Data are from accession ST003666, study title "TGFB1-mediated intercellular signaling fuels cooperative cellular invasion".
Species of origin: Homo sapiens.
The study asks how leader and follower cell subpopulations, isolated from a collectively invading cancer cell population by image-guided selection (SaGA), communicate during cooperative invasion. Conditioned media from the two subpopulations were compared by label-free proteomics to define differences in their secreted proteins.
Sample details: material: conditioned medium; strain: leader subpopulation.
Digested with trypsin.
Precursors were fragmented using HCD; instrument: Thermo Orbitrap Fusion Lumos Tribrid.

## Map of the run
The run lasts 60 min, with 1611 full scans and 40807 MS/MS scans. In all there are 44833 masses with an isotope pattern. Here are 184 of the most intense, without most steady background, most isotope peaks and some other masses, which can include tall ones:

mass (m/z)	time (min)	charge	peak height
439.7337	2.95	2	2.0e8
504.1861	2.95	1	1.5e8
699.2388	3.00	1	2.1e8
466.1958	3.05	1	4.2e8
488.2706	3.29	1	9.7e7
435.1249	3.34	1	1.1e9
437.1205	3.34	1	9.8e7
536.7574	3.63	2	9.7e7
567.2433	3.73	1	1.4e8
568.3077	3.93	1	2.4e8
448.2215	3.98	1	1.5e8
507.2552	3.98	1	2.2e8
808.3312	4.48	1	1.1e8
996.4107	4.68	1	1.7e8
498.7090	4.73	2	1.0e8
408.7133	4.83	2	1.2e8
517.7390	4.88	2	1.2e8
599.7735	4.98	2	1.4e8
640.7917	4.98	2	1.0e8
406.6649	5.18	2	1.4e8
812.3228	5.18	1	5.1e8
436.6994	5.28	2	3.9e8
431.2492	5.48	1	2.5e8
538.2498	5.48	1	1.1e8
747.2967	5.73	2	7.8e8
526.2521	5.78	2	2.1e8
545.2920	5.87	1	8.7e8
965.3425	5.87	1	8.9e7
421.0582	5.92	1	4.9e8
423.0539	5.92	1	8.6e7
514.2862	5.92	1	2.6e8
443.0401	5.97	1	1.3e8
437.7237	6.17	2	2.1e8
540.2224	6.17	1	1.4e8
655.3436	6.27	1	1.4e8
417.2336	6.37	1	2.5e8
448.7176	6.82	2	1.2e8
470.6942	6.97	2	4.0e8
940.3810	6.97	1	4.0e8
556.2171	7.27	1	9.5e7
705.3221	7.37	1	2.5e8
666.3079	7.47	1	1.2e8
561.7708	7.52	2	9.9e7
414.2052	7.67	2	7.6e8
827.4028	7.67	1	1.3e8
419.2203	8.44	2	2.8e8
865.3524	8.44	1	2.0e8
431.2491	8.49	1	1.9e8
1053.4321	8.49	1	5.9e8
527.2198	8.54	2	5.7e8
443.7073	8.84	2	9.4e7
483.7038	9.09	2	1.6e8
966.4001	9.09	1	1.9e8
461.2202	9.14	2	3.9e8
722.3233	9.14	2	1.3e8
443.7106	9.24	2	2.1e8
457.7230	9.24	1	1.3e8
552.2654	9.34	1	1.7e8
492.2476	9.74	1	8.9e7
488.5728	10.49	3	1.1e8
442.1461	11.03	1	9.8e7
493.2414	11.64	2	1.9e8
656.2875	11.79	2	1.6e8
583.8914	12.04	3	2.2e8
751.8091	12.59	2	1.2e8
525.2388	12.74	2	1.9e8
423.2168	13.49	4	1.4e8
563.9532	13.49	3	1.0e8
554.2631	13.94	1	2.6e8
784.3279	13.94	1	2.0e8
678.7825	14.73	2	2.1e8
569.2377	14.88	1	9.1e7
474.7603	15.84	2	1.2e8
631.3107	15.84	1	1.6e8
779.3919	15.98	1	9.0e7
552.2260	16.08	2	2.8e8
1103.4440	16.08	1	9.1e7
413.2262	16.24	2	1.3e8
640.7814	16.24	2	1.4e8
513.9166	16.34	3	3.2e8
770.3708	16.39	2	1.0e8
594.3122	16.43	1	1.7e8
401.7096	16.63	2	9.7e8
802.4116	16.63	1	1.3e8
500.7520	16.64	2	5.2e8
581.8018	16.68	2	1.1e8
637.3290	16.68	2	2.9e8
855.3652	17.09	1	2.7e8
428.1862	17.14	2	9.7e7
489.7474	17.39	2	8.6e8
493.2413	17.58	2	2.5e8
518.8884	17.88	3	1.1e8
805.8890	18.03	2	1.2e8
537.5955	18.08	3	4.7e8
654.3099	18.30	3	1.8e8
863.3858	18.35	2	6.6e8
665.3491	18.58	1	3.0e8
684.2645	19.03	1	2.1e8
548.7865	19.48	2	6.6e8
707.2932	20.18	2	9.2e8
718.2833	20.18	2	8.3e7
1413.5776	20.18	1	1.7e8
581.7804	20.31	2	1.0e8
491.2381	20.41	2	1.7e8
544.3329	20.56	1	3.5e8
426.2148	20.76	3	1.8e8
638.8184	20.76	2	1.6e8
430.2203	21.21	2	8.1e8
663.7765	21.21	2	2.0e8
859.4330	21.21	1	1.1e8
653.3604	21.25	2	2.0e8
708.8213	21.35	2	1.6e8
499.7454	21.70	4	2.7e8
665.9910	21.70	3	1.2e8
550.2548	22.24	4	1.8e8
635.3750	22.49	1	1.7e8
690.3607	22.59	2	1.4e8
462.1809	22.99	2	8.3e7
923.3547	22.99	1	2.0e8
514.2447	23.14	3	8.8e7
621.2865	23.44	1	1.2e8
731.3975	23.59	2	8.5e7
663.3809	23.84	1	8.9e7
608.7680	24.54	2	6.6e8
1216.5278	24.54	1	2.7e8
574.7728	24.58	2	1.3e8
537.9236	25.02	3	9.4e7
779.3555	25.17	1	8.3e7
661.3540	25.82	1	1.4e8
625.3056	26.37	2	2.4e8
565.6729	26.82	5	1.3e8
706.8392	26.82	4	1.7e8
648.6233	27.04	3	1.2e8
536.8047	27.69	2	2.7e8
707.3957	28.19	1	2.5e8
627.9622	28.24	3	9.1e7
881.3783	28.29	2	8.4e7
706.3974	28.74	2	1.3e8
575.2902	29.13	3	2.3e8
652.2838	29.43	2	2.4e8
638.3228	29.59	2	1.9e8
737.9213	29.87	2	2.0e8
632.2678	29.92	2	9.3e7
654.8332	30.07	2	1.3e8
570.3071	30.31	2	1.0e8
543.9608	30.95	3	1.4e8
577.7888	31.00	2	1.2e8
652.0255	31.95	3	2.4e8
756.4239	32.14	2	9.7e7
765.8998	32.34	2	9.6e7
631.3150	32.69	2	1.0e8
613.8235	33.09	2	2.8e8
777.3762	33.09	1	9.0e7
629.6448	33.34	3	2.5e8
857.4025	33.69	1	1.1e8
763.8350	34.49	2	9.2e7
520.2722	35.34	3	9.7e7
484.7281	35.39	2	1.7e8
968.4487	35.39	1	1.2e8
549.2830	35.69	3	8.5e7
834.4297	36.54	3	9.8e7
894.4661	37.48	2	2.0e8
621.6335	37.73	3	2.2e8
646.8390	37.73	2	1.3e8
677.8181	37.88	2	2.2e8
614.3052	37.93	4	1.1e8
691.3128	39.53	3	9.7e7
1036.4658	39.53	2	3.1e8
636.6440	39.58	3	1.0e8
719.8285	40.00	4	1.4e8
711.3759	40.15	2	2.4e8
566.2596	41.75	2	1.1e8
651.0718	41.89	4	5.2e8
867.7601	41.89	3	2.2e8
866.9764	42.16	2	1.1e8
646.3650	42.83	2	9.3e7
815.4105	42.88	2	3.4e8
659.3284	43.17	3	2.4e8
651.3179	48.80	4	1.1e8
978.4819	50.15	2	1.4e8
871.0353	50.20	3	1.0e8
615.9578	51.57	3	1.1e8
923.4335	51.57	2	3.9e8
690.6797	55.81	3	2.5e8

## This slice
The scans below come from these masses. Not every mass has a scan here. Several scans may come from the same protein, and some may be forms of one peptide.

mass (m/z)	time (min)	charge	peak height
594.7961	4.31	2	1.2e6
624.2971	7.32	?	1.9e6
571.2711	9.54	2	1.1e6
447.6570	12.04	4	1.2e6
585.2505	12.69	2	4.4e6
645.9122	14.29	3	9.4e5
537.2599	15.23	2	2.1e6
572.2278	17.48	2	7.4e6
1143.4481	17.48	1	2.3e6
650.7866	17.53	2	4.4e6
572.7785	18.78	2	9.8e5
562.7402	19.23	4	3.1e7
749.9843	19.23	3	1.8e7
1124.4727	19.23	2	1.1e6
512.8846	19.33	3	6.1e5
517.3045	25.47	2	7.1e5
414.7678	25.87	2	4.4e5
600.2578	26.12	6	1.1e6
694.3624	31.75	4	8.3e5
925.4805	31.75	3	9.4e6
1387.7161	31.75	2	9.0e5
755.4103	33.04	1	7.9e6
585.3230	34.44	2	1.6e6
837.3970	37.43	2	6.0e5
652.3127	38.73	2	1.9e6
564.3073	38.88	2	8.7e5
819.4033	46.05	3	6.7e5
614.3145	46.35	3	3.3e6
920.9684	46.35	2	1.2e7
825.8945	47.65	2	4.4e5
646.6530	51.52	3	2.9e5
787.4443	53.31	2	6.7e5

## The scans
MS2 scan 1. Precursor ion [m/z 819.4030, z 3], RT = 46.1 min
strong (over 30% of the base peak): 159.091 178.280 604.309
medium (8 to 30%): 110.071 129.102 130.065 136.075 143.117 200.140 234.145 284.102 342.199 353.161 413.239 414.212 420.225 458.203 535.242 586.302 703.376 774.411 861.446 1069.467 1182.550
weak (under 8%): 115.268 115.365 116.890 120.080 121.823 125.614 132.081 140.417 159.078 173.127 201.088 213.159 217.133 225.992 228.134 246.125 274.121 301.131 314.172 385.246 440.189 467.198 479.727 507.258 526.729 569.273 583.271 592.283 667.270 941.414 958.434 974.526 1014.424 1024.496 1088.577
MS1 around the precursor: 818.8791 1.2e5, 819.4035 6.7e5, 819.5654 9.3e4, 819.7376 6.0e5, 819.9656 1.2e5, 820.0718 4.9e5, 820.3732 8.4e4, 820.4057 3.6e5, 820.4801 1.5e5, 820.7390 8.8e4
Peak labels: 604.309 [y5] | 159.091 [immonium W] | 1069.467 [b10] | 861.446 [y8] | 1182.550 [b11] | 420.225 [y3] | 110.071 [immonium H] | 458.203 [int(PSWS)] | 234.145 [y2] | 703.376 [y6] | 586.302 [y5-H2O] | 535.242 [b10 2+] | 774.411 [y7] | 414.212 [int(LWN)] | 129.102 [y1-H2O] | 941.414 [b9] | 507.258 [y4] | 301.131 [int(WN)] | 974.526 [y9] | 1088.577 [y10] | 274.121 [int(SW)] | 246.125 [int(SW-CO)] | 120.080 [immonium F] | 583.271 [b11-NH3 2+] | 467.198 [int(HSNQ)] | 526.729 [b10-NH3 2+] | 228.134 [a3] | 201.088 [int(AE)] | 159.078 [b2]
Sequences that fit:
- TGPFAEHSNQLWNISAVPSWSK [99%]
Source protein: Serine/threonine-protein phosphatase 2A activator (PTPA, Q15257)

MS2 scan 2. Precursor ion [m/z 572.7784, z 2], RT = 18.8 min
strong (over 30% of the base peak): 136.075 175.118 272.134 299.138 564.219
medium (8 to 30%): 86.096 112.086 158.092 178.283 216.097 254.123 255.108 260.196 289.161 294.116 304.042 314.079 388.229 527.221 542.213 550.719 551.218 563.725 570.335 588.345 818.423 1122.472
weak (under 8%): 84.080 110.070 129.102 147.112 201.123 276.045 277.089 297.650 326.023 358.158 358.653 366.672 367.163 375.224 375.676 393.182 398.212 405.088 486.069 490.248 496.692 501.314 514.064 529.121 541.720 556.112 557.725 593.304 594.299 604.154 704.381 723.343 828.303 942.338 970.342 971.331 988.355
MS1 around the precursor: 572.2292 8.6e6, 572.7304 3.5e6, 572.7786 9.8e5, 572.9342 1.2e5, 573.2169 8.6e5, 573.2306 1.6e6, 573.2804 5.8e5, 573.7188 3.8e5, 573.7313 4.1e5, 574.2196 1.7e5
Peak labels: 136.075 [immonium Y] | 299.138 [a2] | 86.096 [immonium L/I] | 260.196 [y2] | 818.423 [y7] | 490.248 [y4] | 84.080 [immonium K-NH3] | 129.102 [y1-H2O] | 147.112 [y1] | 704.381 [y6] | 375.224 [y3]
Sequences that fit:
- YYNTIDDLK [90%]
Source protein: Keratin, type I cytoskeletal 9 (KRT9, P35527) (or a close relative), a common contaminant

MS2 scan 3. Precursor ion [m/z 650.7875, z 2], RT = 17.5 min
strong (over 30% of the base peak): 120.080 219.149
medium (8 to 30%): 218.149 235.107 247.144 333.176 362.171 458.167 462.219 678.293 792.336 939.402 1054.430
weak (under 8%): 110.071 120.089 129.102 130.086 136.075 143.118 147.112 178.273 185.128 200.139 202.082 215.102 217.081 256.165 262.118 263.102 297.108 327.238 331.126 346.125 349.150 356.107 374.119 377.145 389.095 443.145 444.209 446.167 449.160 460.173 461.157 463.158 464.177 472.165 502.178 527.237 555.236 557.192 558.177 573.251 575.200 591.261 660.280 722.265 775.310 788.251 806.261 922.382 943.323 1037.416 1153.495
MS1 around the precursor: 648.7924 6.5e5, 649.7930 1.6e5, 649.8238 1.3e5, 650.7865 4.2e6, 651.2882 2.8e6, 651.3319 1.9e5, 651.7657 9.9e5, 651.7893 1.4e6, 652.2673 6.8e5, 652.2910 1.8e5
Peak labels: 120.080 [immonium F] | 219.149 [a2] | 1054.430 [y9] | 218.149 [y2] | 247.144 [b2] | 678.293 [y6] | 362.171 [b3] | 333.176 [y3] | 462.219 [y4] | 792.336 [y7] | 235.107 [int(DF-CO)] | 939.402 [y8] | 147.112 [y1] | 591.261 [y5] | 129.102 [y1-H2O] | 444.209 [y4-H2O] | 377.145 [int(DFN)] | 263.102 [int(DF)] | 775.310 [y7-NH3] | 202.082 [int(NS)] | 217.081 [int(SE)] | 215.102 [int(VD)] | 130.086 [y1-NH3] | 262.118 [int(FN)] | 331.126 [int(NSE)] | 464.177 [int(DFNS)] | 356.107 [int(EED-H2O)] | 573.251 [y5-H2O] | 200.139 [y2-H2O] | 1153.495 [y10] | 660.280 [y6-H2O] | 349.150 [int(FNS)] | 374.119 [int(EED)] | 346.125 [int(SEE)] | 922.382 [y8-NH3]
Sequences that fit:
- FVDFNSEEDAK [99%]
Source protein: Nucleolin (NCL, P19338)

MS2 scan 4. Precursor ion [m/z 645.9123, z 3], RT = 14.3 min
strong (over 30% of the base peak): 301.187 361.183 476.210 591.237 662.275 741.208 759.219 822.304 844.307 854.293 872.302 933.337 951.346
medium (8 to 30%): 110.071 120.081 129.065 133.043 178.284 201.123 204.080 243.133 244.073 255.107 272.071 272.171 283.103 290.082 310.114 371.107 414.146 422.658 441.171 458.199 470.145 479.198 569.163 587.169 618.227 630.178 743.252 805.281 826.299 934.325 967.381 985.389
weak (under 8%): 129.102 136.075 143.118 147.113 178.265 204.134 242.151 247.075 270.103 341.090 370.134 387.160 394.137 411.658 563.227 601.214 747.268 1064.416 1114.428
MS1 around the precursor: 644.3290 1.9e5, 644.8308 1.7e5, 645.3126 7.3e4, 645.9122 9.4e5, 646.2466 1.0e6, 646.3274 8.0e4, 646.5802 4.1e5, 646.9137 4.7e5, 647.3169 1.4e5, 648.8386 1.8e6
Peak labels: 822.304 [y7] | 476.210 [y4] | 741.208 [b6-H2O] | 662.275 [y6] | 591.237 [y5] | 872.302 [b7] | 951.346 [y8] | 759.219 [b6] | 854.293 [b7-H2O] | 361.183 [y3] | 844.307 [a7] | 933.337 [y8-H2O] | 133.043 [immonium C(cam)] | 985.389 [b8] | 110.071 [immonium H] | 310.114 [int(HGD)] | 470.145 [int(C[Carbamidomethyl]HGD)] | 272.071 [b2-H2O] | 371.107 [b6-H2O 2+] | 458.199 [y4-H2O] | 805.281 [y7-NH3] | 967.381 [b8-H2O] | 290.082 [b2] | 587.169 [b4] | 243.133 [int(LE)] | 569.163 [b4-H2O] | 934.325 [y8-NH3] | 411.658 [y7 2+] | 1114.428 [b9] | 387.160 [int(DDR)]
Sequences that fit:
- EC[Carbamidomethyl]C[Carbamidomethyl]HGDLLEC[Carbamidomethyl]ADDRAD [99%]
Source protein: Albumin (ALB, P02769, Bos taurus), a common contaminant

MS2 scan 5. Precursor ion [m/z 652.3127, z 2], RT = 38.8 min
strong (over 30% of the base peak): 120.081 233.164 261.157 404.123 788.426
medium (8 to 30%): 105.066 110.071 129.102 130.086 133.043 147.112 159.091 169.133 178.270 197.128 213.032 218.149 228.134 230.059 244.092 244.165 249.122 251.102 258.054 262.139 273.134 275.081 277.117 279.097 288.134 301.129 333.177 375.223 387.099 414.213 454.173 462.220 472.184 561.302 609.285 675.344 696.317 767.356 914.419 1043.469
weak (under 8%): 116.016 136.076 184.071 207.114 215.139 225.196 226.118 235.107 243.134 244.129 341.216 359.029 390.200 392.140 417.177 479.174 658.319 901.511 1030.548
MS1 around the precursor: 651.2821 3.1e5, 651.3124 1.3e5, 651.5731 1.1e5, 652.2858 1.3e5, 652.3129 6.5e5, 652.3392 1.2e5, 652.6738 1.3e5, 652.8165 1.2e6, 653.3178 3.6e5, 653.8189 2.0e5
Peak labels: 233.164 [a2] | 120.081 [immonium F] | 261.157 [b2] | 129.102 [y1-H2O] | 147.112 [y1] | 696.317 [y6] | 218.149 [y2] | 333.177 [y3] | 767.356 [y7] | 609.285 [y5] | 1043.469 [y9] | 462.220 [y4] | 130.086 [y1-NH3] | 914.419 [y8] | 479.174 [int(SFED)] | 390.200 [b3]
Sequences that fit:
- FIEFASFEDAK [99%]
Source protein: Nucleolin (NCL, P19338)

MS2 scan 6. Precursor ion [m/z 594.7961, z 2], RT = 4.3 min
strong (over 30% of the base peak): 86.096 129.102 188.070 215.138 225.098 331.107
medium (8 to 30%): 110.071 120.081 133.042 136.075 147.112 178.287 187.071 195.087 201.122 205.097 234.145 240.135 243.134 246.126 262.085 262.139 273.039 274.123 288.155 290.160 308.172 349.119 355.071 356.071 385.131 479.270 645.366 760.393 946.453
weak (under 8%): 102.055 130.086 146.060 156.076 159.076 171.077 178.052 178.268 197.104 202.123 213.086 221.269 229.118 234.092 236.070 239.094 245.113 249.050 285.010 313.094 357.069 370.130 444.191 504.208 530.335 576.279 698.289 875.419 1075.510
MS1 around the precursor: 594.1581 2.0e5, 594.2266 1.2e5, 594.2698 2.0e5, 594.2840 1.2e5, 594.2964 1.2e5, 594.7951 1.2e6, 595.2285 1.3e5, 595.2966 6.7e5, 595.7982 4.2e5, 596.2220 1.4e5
Peak labels: 86.096 [immonium L/I] | 129.102 [y1-H2O] | 215.138 [a2] | 946.453 [y8] | 243.134 [b2] | 147.112 [y1] | 645.366 [y5] | 760.393 [y6] | 102.055 [immonium E] | 875.419 [y7] | 530.335 [y4] | 130.086 [y1-NH3]
Sequences that fit:
- IEADDDRLNK [95%]
Source protein: Large ribosomal subunit protein P2 (RPLP2, P05387)

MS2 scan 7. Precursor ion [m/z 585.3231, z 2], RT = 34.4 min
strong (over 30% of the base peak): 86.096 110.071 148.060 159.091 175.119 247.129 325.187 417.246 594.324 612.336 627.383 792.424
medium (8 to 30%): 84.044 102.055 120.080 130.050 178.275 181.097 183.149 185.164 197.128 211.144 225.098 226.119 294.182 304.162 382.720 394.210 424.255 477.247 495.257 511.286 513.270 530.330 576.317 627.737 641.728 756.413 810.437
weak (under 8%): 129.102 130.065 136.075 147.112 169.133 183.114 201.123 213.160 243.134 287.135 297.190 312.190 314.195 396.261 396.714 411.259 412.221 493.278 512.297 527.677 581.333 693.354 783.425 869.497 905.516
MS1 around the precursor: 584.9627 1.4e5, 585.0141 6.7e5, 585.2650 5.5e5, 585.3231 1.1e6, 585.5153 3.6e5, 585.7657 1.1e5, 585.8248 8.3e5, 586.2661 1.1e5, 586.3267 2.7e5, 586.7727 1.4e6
Peak labels: 86.096 [immonium L/I] | 148.060 [y1] | 325.187 [b3] | 247.129 [y2] | 792.424 [b8-H2O] | 612.336 [b6] | 594.324 [b6-H2O] | 226.119 [int(PQ)] | 424.255 [b4] | 810.437 [b8] | 84.044 [immonium E-H2O] | 102.055 [immonium E] | 130.050 [y1-H2O] | 513.270 [int(PQVST)] | 185.164 [int(LV-CO)] | 511.286 [b5] | 294.182 [int(PTL-H2O)] | 576.317 [precursor-H2O 2+] | 197.128 [b2] | 412.221 [int(PQVS)] | 411.259 [int(PTLV)] | 297.190 [a3] | 396.261 [a4] | 312.190 [int(PTL)] | 493.278 [b5-H2O] | 213.160 [int(LV)] | 905.516 [b9-H2O] | 169.133 [a2]
Sequences that fit:
- VPQVSTPTLVE [99%]
Source protein: Albumin (ALB, P02769, Bos taurus), a common contaminant

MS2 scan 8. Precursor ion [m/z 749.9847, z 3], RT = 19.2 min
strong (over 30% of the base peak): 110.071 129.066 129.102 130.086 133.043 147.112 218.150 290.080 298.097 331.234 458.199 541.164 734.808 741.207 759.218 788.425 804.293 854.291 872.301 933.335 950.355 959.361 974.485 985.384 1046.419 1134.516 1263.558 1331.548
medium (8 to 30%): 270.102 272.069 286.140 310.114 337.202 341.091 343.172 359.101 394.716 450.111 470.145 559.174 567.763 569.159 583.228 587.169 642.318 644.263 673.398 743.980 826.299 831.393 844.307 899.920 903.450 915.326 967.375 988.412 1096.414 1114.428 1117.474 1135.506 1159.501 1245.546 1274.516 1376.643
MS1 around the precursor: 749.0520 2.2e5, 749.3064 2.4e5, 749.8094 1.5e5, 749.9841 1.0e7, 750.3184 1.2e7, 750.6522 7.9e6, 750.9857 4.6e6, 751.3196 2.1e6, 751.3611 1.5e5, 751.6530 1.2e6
Compared with scan 4, this peptide measures about 312.22 Da heavier. The peaks in common include that scan's b2, b4, b6, b7, b8 and b9. Shifted by that mass: that scan's y3 to 673.398 (y6 here), y4 to 788.425 (y7 here), y5 to 903.450 (y8 here), y6 to 974.485 (y9 here), y7 to 1134.516 (y10 here).
Peak labels: 741.207 [b6-H2O] | 130.086 [y1-NH3] | 147.112 [y1] | 950.355 [b16-H2O 2+] | 129.102 [y1-H2O] | 872.301 [b7] | 854.291 [b7-H2O] | 110.071 [immonium H] | 759.218 [b6] | 218.150 [y2] | 959.361 [b16 2+] | 1134.516 [y10] | 133.043 [immonium C(cam)] | 458.199 [int(ADDR)] | 331.234 [y3] | 974.485 [y9] | 1263.558 [y11] | 788.425 [y7] | 985.384 [b8] | 290.080 [b2] | 298.097 [int(C[Carbamidomethyl]H)] | 967.375 [b8-H2O] | 903.450 [y8] | 394.716 [y7 2+] | 899.920 [y16 2+] | 831.393 [y15 2+] | 569.159 [b4-H2O] | 272.069 [b2-H2O] | 470.145 [int(C[Carbamidomethyl]HGD)] | 673.398 [y6] | 310.114 [int(HGD)] | 343.172 [int(DRA)] | 270.102 [int(C[Carbamidomethyl]H-CO)] | 844.307 [a7] | 587.169 [b4] | 743.980 [precursor-H2O 3+] | 286.140 [int(GDL)] | 559.174 [a4] | 1114.428 [b9] | 1376.643 [y12] | 567.763 [y10 2+] | 1096.414 [b9-H2O] | 1245.546 [y11-H2O] | 450.111 [b3] | 337.202 [y6 2+]
Sequences that fit:
- EC[Carbamidomethyl]C[Carbamidomethyl]HGDLLEC[Carbamidomethyl]ADDRADLAK [99%]
Source protein: Albumin (ALB, P02769, Bos taurus), a common contaminant

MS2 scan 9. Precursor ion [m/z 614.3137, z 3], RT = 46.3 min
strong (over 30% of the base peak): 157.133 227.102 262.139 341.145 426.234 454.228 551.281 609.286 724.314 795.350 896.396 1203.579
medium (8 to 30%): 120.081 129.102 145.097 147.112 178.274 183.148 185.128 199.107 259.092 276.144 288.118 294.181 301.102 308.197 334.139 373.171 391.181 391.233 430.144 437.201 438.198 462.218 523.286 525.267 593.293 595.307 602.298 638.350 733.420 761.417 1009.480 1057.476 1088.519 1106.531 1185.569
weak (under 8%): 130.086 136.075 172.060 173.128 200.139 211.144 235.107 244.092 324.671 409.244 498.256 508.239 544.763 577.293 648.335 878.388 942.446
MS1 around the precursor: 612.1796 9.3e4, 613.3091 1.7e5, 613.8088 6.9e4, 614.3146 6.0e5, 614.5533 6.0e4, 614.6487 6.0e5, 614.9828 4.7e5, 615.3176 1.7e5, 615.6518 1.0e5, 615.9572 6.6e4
Peak labels: 341.145 [int(PEN)] | 157.133 [a2] | 454.228 [int(IPEN)] | 551.281 [int(PENLP)] | 896.396 [y8] | 609.286 [y5] | 724.314 [y6] | 227.102 [int(PE)] | 795.350 [y7] | 262.139 [y2] | 1203.579 [y11] | 462.218 [y4] | 1106.531 [y10] | 199.107 [int(PE-CO)] | 120.081 [immonium F] | 373.171 [y3-H2O] | 595.307 [int(PPLTAD)] | 593.293 [y11-H2O 2+] | 602.298 [y11 2+] | 185.128 [b2] | 638.350 [b6] | 391.181 [y3] | 1088.519 [y10-H2O] | 334.139 [int(ADF)] | 1009.480 [y9] | 288.118 [int(TAD)] | 1185.569 [y11-H2O] | 525.267 [b5] | 308.197 [int(LPP)] | 147.112 [y1] | 129.102 [y1-H2O] | 183.148 [int(IP-CO)] | 498.256 [int(PLTAD)] | 244.092 [int(EN)] | 211.144 [int(IP)] | 130.086 [y1-NH3] | 648.335 [int(PENLPP)] | 508.239 [b5-NH3] | 409.244 [int(PPLT)] | 878.388 [y8-H2O] | 544.763 [y10-H2O 2+]
Sequences that fit:
- AIPENLPPLTADFAEDK [99%]
Source protein: Albumin (ALB, P02769, Bos taurus), a common contaminant

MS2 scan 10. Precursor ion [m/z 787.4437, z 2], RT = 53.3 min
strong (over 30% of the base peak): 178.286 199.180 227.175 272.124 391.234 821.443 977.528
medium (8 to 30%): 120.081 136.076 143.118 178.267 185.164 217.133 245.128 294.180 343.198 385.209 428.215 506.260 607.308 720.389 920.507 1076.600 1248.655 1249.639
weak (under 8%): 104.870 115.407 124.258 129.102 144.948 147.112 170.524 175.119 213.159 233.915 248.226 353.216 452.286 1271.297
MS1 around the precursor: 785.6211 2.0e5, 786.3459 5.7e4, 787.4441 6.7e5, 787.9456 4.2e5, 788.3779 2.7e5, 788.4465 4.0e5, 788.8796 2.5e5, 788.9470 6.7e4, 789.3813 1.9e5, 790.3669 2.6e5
Peak labels: 199.180 [a2] | 391.234 [y3] | 227.175 [b2] | 977.528 [y9] | 272.124 [int(VGD)] | 821.443 [y7] | 607.308 [y5] | 1248.655 [y12] | 1076.600 [y10] | 506.260 [y4] | 294.180 [y2] | 120.081 [immonium F] | 185.164 [int(LV-CO)] | 720.389 [y6] | 385.209 [int(LVGD)] | 245.128 [int(PF)] | 217.133 [int(PF-CO)] | 920.507 [y8] | 213.159 [int(LV)] | 147.112 [y1] | 129.102 [y1-H2O]
Sequences that fit:
- ILVGDVGVTITDPFK [99%]
Source protein: Destrin (DSTN, P60981)

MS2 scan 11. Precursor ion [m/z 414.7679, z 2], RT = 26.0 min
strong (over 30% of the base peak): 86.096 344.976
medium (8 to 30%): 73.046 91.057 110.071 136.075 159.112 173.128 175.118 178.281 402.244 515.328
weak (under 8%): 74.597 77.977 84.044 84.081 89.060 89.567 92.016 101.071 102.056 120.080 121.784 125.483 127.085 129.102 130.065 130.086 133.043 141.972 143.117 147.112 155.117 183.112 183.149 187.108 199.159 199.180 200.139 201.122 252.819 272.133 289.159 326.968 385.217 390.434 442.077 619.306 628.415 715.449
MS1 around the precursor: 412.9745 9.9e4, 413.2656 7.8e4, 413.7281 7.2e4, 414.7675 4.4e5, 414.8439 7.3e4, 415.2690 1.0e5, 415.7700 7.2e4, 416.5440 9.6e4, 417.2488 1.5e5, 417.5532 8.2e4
Peak labels: 86.096 [immonium L/I] | 173.128 [a2] | 175.118 [y1] | 402.244 [y3] | 515.328 [y4] | 201.122 [b2] | 272.133 [y2-NH3] | 183.112 [b2-H2O] | 628.415 [y5] | 289.159 [y2] | 715.449 [y6] | 385.217 [y3-NH3]
Sequences that fit:
- LSLILNR [99%]
Source protein: Albumin (ALB, P02769, Bos taurus) (or a close relative), a common contaminant

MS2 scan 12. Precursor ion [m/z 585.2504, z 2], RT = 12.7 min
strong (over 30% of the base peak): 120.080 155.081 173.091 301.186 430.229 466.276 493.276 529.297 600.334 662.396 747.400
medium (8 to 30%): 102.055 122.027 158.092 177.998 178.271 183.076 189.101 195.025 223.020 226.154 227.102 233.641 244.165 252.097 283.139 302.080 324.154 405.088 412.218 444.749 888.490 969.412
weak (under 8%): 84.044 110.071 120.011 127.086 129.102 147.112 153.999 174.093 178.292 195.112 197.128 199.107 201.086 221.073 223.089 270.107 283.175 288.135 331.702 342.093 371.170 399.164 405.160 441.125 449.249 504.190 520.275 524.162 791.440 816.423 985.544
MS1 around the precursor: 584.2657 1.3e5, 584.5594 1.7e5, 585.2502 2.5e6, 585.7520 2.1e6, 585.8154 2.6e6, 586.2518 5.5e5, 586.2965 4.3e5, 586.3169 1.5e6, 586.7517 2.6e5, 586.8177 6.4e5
Peak labels: 600.334 [y6] | 301.186 [y3] | 529.297 [y5] | 430.229 [y4] | 747.400 [y7] | 120.080 [immonium F] | 173.091 [a2] | 155.081 [int(GP)] | 183.076 [b2-H2O] | 244.165 [y2] | 412.218 [y4-H2O] | 969.412 [y8] | 102.055 [a1] | 226.154 [y2-H2O] | 405.088 [b3-H2O] | 441.125 [int(AC[Cysteinyl]F)] | 201.086 [b2] | 129.102 [y1-H2O] | 84.044 [immonium E-H2O] | 147.112 [y1] | 283.175 [y3-H2O] | 127.086 [int(GP-CO)] | 174.093 [a2 13C]
Sequences that fit:
- EAC[Cysteinyl]FAVEGPK [90%]
Source protein: Albumin (ALB, P02769, Bos taurus), a common contaminant

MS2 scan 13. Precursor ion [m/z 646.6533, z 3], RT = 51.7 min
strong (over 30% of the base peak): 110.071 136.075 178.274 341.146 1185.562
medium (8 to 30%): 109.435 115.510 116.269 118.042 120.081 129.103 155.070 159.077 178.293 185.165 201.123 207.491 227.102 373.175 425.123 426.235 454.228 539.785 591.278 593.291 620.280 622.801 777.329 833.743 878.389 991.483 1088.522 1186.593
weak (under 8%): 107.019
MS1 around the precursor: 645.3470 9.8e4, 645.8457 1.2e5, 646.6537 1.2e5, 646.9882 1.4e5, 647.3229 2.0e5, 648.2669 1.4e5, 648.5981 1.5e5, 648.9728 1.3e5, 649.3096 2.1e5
Peak labels: 341.146 [int(PEN)] | 1185.562 [y11] | 593.291 [y11 2+] | 120.081 [immonium F] | 878.389 [y8] | 227.102 [y2-NH3] | 1088.522 [y10] | 454.228 [int(IPEN)] | 159.077 [a2] | 591.278 [y5] | 991.483 [y9] | 777.329 [y7] | 373.175 [y3] | 129.103 [y1-H2O]
Sequences that fit:
- DAIPENLPPLTADFAED[Dehydrated]K [35%]
- DAIPENLPPLTADFAE[Dehydrated]DK [5%]
- none of these [60%]
The peaks do not settle the modification site.
Source protein: Albumin (ALB, P02769, Bos taurus), a common contaminant, if the peptide is right

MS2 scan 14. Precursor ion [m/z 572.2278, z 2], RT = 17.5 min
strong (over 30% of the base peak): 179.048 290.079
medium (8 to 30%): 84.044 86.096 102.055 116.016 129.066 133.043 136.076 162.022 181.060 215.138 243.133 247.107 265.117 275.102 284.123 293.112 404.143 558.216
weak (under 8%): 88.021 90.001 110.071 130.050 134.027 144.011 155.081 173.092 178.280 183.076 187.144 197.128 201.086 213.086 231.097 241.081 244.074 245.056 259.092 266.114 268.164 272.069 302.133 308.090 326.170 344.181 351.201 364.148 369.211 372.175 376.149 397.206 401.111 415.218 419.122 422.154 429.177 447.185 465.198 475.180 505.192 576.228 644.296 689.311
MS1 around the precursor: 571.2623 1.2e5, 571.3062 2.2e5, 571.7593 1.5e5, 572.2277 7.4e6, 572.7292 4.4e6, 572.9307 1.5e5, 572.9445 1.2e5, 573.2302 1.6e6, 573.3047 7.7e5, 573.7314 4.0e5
Peak labels: 179.048 [y1] | 290.079 [y2-H2O] | 133.043 [immonium C(cam)] | 102.055 [a1] | 84.044 [immonium E-H2O] | 265.117 [a2] | 293.112 [b2] | 404.143 [b3-H2O] | 275.102 [b2-H2O] | 136.076 [immonium Y] | 86.096 [immonium L/I] | 215.138 [int(TL)] | 284.123 [int(EAT-H2O)] | 243.133 [int(LE)] | 259.092 [int(EE)] | 576.228 [b5-H2O] | 187.144 [int(TL-CO)] | 422.154 [b3] | 241.081 [int(EE-H2O)] | 308.090 [y2] | 201.086 [int(EA)] | 364.148 [int(YEA)] | 302.133 [int(EAT)] | 183.076 [int(EA-H2O)] | 475.180 [b4-H2O] | 197.128 [int(TL-H2O)] | 372.175 [int(LEE)] | 344.181 [int(TLE)] | 173.092 [int(AT)] | 419.122 [y3-H2O] | 326.170 [int(TLE-H2O)] | 155.081 [int(AT-H2O)] | 231.097 [int(EE-CO)] | 689.311 [b6-H2O] | 415.218 [int(EATL)] | 465.198 [int(YEAT)]
Sequences that fit:
- EYEATLEEC[Carbamidomethyl] [95%]
Source protein: Albumin (ALB, P02769, Bos taurus), a common contaminant

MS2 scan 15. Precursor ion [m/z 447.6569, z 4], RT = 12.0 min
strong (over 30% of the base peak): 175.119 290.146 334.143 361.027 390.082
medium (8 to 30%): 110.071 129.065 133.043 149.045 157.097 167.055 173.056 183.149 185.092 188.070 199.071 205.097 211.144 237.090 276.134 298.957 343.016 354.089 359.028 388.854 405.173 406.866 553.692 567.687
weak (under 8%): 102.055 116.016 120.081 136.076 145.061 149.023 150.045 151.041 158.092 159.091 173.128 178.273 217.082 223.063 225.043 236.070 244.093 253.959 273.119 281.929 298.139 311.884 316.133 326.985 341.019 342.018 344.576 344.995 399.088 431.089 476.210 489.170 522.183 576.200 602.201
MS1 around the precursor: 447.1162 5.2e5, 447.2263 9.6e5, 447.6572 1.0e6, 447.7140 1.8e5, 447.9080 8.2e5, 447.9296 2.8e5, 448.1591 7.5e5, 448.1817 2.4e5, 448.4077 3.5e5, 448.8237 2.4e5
Peak labels: 390.082 [b6-H2O 2+] | 290.146 [y2] | 175.119 [y1] | 405.173 [y3] | 133.043 [immonium C(cam)] | 567.687 [b9-H2O 2+] | 110.071 [immonium H] | 102.055 [a1] | 476.210 [y4] | 158.092 [y1-NH3] | 273.119 [y2-NH3] | 399.088 [b6 2+]
Sequences that fit:
- EC[Carbamidomethyl]C[Carbamidomethyl]HGDLLEC[Carbamidomethyl]ADDR + a calcium ion in place of two protons (+37.947 Da) (site open) [40%]
- none of these [60%]
Source protein: Albumin (ALB, P02769, Bos taurus), a common contaminant, if the peptide is right

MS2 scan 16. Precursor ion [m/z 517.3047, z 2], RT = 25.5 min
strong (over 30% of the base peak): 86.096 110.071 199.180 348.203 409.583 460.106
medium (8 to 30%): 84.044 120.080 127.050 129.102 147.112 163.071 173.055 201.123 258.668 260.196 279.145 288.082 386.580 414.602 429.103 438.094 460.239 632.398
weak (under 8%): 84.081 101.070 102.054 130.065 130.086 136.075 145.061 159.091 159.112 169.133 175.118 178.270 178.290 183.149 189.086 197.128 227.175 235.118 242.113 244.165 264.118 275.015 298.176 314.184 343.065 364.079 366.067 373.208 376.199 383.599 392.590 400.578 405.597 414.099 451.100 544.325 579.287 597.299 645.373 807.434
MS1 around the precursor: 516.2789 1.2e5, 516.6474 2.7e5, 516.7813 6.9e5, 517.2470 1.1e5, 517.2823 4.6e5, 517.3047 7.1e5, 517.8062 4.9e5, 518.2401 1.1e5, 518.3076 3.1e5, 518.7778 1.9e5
Peak labels: 86.096 [immonium L/I] | 199.180 [a2] | 110.071 [immonium H] | 348.203 [int(PIH)] | 460.239 [y5] | 163.071 [y2] | 544.325 [int(PIHPV)] | 264.118 [y3] | 579.287 [y6-H2O] | 227.175 [b2] | 145.061 [y2-H2O] | 597.299 [y6] | 807.434 [y8] | 298.176 [int(PVT)] | 645.373 [int(PIHPVT)]
Sequences that fit:
- LLPIHPVTSG [65%]
- none of these [35%]
Source protein: Serine/threonine-protein phosphatase 2A activator (PTPA, Q15257), if the peptide is right

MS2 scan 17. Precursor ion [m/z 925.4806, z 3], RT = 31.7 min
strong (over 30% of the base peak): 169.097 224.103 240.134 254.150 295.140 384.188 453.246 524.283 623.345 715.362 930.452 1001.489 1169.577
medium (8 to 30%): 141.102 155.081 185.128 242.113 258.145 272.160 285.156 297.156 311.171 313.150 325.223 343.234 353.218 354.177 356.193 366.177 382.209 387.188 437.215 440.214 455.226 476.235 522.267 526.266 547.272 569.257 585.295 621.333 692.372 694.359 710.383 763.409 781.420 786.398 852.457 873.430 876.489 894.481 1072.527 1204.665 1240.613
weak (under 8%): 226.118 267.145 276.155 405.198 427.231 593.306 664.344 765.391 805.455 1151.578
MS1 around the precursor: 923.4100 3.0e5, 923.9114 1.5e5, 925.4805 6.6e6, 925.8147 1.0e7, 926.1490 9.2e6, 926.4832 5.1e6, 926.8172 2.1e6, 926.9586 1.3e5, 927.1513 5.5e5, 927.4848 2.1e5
Peak labels: 715.362 [y7] | 1169.577 [y13] | 930.452 [y10] | 240.134 [int(AAP)] | 254.150 [b3-H2O] | 169.097 [int(PA)] | 384.188 [int(PGSAA)] | 453.246 [int(PAGGAV)] | 224.103 [int(PGS-H2O)] | 1001.489 [y11] | 141.102 [int(PA-CO)] | 313.150 [int(APGS)] | 242.113 [int(PGS)] | 354.177 [int(PAGGA)] | 786.398 [y8] | 353.218 [b4-H2O] | 437.215 [y9 2+] | 311.171 [int(AAPA)] | 476.235 [y4] | 272.160 [b3] | 547.272 [y5] | 1072.527 [y12] | 185.128 [b2] | 440.214 [int(PAAAE)] | 155.081 [int(PG)] | 585.295 [y13 2+] | 455.226 [int(PAAGSA)] | 873.430 [y9] | 569.257 [int(PAAAEE)] | 1240.613 [y14] | 297.156 [int(AAPG)] | 285.156 [int(GGAV)] | 876.489 [b11-H2O] | 387.188 [y3-H2O] | 258.145 [y2-H2O] | 1204.665 [b15-H2O] | 276.155 [y2] | 805.455 [b10-H2O] | 226.118 [int(PAG)] | 405.198 [y3] | 1151.578 [y13-H2O]
Sequences that fit:
- LASVPAGGAVAVSAAPGSAAPAAGSAPAAAEEK [90%]
Source protein: Large ribosomal subunit protein P2 (RPLP2, P05387)

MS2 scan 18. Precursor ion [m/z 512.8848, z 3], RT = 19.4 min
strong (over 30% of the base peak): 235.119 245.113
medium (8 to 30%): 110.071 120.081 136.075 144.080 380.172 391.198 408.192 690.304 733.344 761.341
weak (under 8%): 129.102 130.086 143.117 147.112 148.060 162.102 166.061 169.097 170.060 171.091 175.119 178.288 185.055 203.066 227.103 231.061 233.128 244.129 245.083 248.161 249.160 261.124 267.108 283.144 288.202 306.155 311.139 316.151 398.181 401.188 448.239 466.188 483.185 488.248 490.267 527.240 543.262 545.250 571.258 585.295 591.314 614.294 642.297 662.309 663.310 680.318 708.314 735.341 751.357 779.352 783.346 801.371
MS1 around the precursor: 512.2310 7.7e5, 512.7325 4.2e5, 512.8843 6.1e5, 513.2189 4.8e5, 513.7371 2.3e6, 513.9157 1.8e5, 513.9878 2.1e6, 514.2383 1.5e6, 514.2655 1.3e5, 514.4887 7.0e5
Peak labels: 136.075 [immonium Y] | 391.198 [y3] | 110.071 [immonium H] | 120.081 [immonium F] | 244.129 [y2] | 147.112 [y1] | 490.267 [y4] | 227.103 [y2-NH3] | 129.102 [y1-H2O] | 203.066 [a2] | 591.314 [y5] | 130.086 [y1-NH3] | 231.061 [b2]
Sequences that fit:
- DDPHAC[Carbamidomethyl]YSTVFD[Dehydrated]K [75%]
- none of these [25%]
Source protein: Albumin (ALB, P02769, Bos taurus), a common contaminant, if the peptide is right

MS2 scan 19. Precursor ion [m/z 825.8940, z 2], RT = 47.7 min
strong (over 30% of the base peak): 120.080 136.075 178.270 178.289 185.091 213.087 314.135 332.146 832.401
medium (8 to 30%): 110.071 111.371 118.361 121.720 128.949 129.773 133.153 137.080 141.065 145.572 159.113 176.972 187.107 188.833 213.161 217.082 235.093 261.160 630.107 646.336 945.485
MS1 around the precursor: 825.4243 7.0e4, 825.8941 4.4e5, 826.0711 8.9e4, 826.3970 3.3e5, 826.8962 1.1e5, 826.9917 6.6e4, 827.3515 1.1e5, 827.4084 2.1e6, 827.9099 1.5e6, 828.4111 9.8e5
Peak labels: 332.146 [y3] | 213.087 [int(PD)] | 832.401 [b7] | 314.135 [y3-H2O] | 120.080 [immonium F] | 185.091 [int(PD-CO)] | 945.485 [b8] | 110.071 [immonium H] | 646.336 [b5] | 235.093 [y2] | 217.082 [y2-H2O] | 261.160 [b2]
Sequences that fit:
- LFTFHADIC[Carbamidomethyl]TLPDT [90%]
Source protein: Albumin (ALB, P02769, Bos taurus), a common contaminant

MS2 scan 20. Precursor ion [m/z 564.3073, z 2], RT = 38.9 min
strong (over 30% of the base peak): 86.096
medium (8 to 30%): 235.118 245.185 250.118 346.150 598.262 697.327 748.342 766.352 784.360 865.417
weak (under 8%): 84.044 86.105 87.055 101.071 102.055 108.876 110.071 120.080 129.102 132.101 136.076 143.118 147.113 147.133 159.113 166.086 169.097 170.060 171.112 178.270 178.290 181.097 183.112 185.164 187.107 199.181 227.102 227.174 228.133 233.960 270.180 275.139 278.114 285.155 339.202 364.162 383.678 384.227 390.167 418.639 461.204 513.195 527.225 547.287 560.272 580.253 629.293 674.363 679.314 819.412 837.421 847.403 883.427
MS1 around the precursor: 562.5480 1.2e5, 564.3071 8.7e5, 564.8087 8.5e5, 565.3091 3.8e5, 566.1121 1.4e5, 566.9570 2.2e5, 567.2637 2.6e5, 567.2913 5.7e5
Peak labels: 86.096 [immonium L/I] | 766.352 [b7-H2O] | 235.118 [b2] | 245.185 [y2] | 346.150 [b3-H2O] | 598.262 [b5] | 784.360 [b7] | 697.327 [b6] | 865.417 [b8-H2O] | 132.101 [y1] | 136.076 [immonium Y] | 110.071 [immonium H] | 383.678 [b7-H2O 2+] | 527.225 [b4] | 461.204 [int(PEYA)] | 143.118 [int(AV-CO)] | 679.314 [b6-H2O] | 560.272 [int(PEYAV)] | 84.044 [immonium E-H2O] | 580.253 [b5-H2O] | 187.107 [int(VS)] | 227.102 [int(PE)] | 390.167 [int(PEY)] | 159.113 [int(VS-CO)] | 169.097 [int(VS-H2O)] | 883.427 [b8] | 364.162 [b3] | 102.055 [immonium E] | 227.174 [y2-H2O] | 171.112 [int(AV)]
Sequences that fit:
- HPEYAVSVLL [99%]
Source protein: Albumin (ALB, P02769, Bos taurus), a common contaminant

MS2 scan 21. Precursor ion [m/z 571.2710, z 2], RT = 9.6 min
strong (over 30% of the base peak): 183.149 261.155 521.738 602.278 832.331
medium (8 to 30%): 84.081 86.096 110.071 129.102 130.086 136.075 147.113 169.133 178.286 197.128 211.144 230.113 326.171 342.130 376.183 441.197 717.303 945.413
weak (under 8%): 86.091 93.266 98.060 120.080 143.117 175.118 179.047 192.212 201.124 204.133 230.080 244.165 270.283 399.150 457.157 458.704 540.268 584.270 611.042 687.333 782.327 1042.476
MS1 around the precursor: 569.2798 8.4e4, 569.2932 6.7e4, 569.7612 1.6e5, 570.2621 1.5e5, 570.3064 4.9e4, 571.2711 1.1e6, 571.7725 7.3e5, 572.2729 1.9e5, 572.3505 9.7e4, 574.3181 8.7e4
Peak labels: 602.278 [y6] | 183.149 [int(PI-CO)] | 832.331 [y8] | 521.738 [y10 2+] | 261.155 [y3] | 86.096 [immonium L/I] | 169.133 [a2] | 376.183 [y4] | 197.128 [b2] | 211.144 [int(PI)] | 441.197 [int(PIDD)] | 326.171 [int(PID)] | 717.303 [y7] | 129.102 [y1-H2O] | 147.113 [y1] | 342.130 [int(DPE)] | 945.413 [y9] | 84.081 [immonium K-NH3] | 130.086 [y1-NH3] | 584.270 [y6-H2O] | 399.150 [int(PEDG)] | 457.157 [int(DDPE)] | 1042.476 [y10] | 204.133 [y2] | 540.268 [b5]
Sequences that fit:
- VPIDDPEDGGK [99%]
Source protein: Legumain (LGMN, Q99538)

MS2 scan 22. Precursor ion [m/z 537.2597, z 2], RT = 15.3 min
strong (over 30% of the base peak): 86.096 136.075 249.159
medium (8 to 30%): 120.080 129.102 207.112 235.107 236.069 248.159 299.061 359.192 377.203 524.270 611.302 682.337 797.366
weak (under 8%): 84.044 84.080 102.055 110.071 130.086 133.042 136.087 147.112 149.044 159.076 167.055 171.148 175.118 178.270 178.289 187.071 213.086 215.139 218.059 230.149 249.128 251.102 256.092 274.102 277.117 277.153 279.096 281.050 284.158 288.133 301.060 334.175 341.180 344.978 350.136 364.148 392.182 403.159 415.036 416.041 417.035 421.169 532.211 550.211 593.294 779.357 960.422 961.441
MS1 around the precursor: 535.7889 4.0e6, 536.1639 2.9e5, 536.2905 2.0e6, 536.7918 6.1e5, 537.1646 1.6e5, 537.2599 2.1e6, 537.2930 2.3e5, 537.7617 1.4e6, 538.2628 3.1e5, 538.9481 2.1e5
Peak labels: 136.075 [immonium Y] | 86.096 [immonium L/I] | 249.159 [a2] | 248.159 [y2] | 797.366 [y7] | 235.107 [int(SF)] | 207.112 [int(SF-CO)] | 359.192 [y3-H2O] | 682.337 [y6] | 120.080 [immonium F] | 377.203 [y3] | 129.102 [y1-H2O] | 524.270 [y4] | 611.302 [y5] | 274.102 [int(DAS)] | 147.112 [y1] | 256.092 [int(DAS-H2O)] | 84.080 [immonium K-NH3] | 230.149 [y2-H2O] | 277.117 [int(FE)] | 277.153 [b2] | 84.044 [immonium E-H2O] | 279.096 [int(YD)] | 779.357 [y7-H2O] | 130.086 [y1-NH3] | 187.071 [int(DA)] | 159.076 [int(AS)] | 960.422 [y8] | 364.148 [int(SFE)] | 421.169 [int(DASF)] | 392.182 [b3] | 102.055 [immonium E] | 593.294 [y5-H2O] | 350.136 [int(YDA)] | 251.102 [int(YD-CO)]
Sequences that fit:
- LYDASFETK [99%]
Source protein: Destrin (DSTN, P60981)

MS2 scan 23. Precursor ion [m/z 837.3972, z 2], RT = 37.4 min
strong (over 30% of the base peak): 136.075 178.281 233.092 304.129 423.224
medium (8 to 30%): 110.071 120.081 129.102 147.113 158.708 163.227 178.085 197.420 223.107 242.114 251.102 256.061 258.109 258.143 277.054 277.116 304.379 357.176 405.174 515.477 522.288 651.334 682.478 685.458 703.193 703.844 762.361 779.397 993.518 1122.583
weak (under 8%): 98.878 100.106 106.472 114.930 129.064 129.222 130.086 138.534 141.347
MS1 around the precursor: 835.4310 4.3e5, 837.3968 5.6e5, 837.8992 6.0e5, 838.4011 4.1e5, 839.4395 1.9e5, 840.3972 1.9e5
Peak labels: 136.075 [immonium Y] | 233.092 [b2-H2O] | 423.224 [y3] | 304.129 [b3-H2O] | 779.397 [y6] | 223.107 [a2] | 1122.583 [y9] | 522.288 [y4] | 651.334 [y5] | 129.102 [y1-H2O] | 993.518 [y8] | 120.081 [immonium F] | 258.143 [y2-H2O] | 703.844 [y12-NH3 2+] | 251.102 [b2] | 277.116 [int(FE)] | 147.113 [y1] | 762.361 [y6-NH3] | 405.174 [b4-H2O] | 357.176 [int(QEV)] | 258.109 [int(QE)] | 130.086 [y1-NH3]
Sequences that fit:
- YSATEETLQEVFEK [99%]
Source protein: Nucleolin (NCL, P19338)

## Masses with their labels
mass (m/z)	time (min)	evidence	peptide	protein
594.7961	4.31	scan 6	IEADDDRLNK	RPLP2
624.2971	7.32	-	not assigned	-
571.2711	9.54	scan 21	VPIDDPEDGGK	LGMN
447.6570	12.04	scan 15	EC[Carbamidomethyl]C[Carbamidomethyl]HGDLLEC[Carbamidomethyl]ADDR plus a calcium ion in place of two protons (+37.947 Da), site not determined (only a guess)	ALB of Bos taurus, a contaminant, if the peptide is right
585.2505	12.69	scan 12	EAC[Cysteinyl]FAVEGPK	ALB of Bos taurus, a contaminant
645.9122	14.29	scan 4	EC[Carbamidomethyl]C[Carbamidomethyl]HGDLLEC[Carbamidomethyl]ADDRAD	ALB of Bos taurus, a contaminant
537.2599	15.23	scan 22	LYDASFETK	DSTN
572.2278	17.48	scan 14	EYEATLEEC[Carbamidomethyl]	ALB of Bos taurus, a contaminant
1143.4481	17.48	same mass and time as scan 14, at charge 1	EYEATLEEC[Carbamidomethyl]	ALB of Bos taurus, a contaminant
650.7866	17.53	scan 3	FVDFNSEEDAK	NCL
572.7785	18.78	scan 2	YYNTIDDLK	KRT9 (or a close relative), a contaminant
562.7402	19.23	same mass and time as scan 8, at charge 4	EC[Carbamidomethyl]C[Carbamidomethyl]HGDLLEC[Carbamidomethyl]ADDRADLAK	ALB of Bos taurus, a contaminant
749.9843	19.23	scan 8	EC[Carbamidomethyl]C[Carbamidomethyl]HGDLLEC[Carbamidomethyl]ADDRADLAK	ALB of Bos taurus, a contaminant
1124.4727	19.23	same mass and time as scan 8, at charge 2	EC[Carbamidomethyl]C[Carbamidomethyl]HGDLLEC[Carbamidomethyl]ADDRADLAK	ALB of Bos taurus, a contaminant
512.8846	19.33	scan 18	DDPHAC[Carbamidomethyl]YSTVFD[Dehydrated]K (uncertain)	ALB of Bos taurus, a contaminant, if the peptide is right
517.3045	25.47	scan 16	LLPIHPVTSG (uncertain)	PTPA, if the peptide is right
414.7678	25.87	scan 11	LSLILNR	ALB of Bos taurus (or a close relative), a contaminant
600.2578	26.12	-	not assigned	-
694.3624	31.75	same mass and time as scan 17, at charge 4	LASVPAGGAVAVSAAPGSAAPAAGSAPAAAEEK	RPLP2
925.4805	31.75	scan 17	LASVPAGGAVAVSAAPGSAAPAAGSAPAAAEEK	RPLP2
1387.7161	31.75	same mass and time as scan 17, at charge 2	LASVPAGGAVAVSAAPGSAAPAAGSAPAAAEEK	RPLP2
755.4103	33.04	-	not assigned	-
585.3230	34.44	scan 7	VPQVSTPTLVE	ALB of Bos taurus, a contaminant
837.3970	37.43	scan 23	YSATEETLQEVFEK	NCL
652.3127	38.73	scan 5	FIEFASFEDAK	NCL
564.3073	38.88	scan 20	HPEYAVSVLL	ALB of Bos taurus, a contaminant
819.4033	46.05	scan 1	TGPFAEHSNQLWNISAVPSWSK	PTPA
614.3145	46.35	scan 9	AIPENLPPLTADFAEDK	ALB of Bos taurus, a contaminant
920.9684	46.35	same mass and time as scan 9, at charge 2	AIPENLPPLTADFAEDK	ALB of Bos taurus, a contaminant
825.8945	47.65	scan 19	LFTFHADIC[Carbamidomethyl]TLPDT	ALB of Bos taurus, a contaminant
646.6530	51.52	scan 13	DAIPENLPPLTADFAED[Dehydrated]K (only a guess)	ALB of Bos taurus, a contaminant, if the peptide is right
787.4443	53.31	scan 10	ILVGDVGVTITDPFK	DSTN

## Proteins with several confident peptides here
- Scans 3, 5 and 23: 3 peptides of Nucleolin (NCL, P19338). These scans cover residues 495-508, 527-537 and 614-624 of its 710 residues.
- Scans 4, 7, 8, 9, 11, 12, 14, 19 and 20: 9 peptides of Albumin (ALB, P02769, Bos taurus), a common contaminant. These scans cover residues 267-285, 320-336, 361-370, 375-383, 438-448, 476-482, 529-542 and 588-597 of its 607 residues. 1 of the peptides could also come from a close relative. Scans 13, 15 and 18 may belong here too.
- Scans 6 and 17: 2 peptides of Large ribosomal subunit protein P2 (RPLP2, P05387). These scans cover residues 32-41 and 62-94 of its 115 residues.
- Scans 10 and 22: 2 peptides of Destrin (DSTN, P60981). These scans cover residues 55-69 and 84-92 of its 165 residues.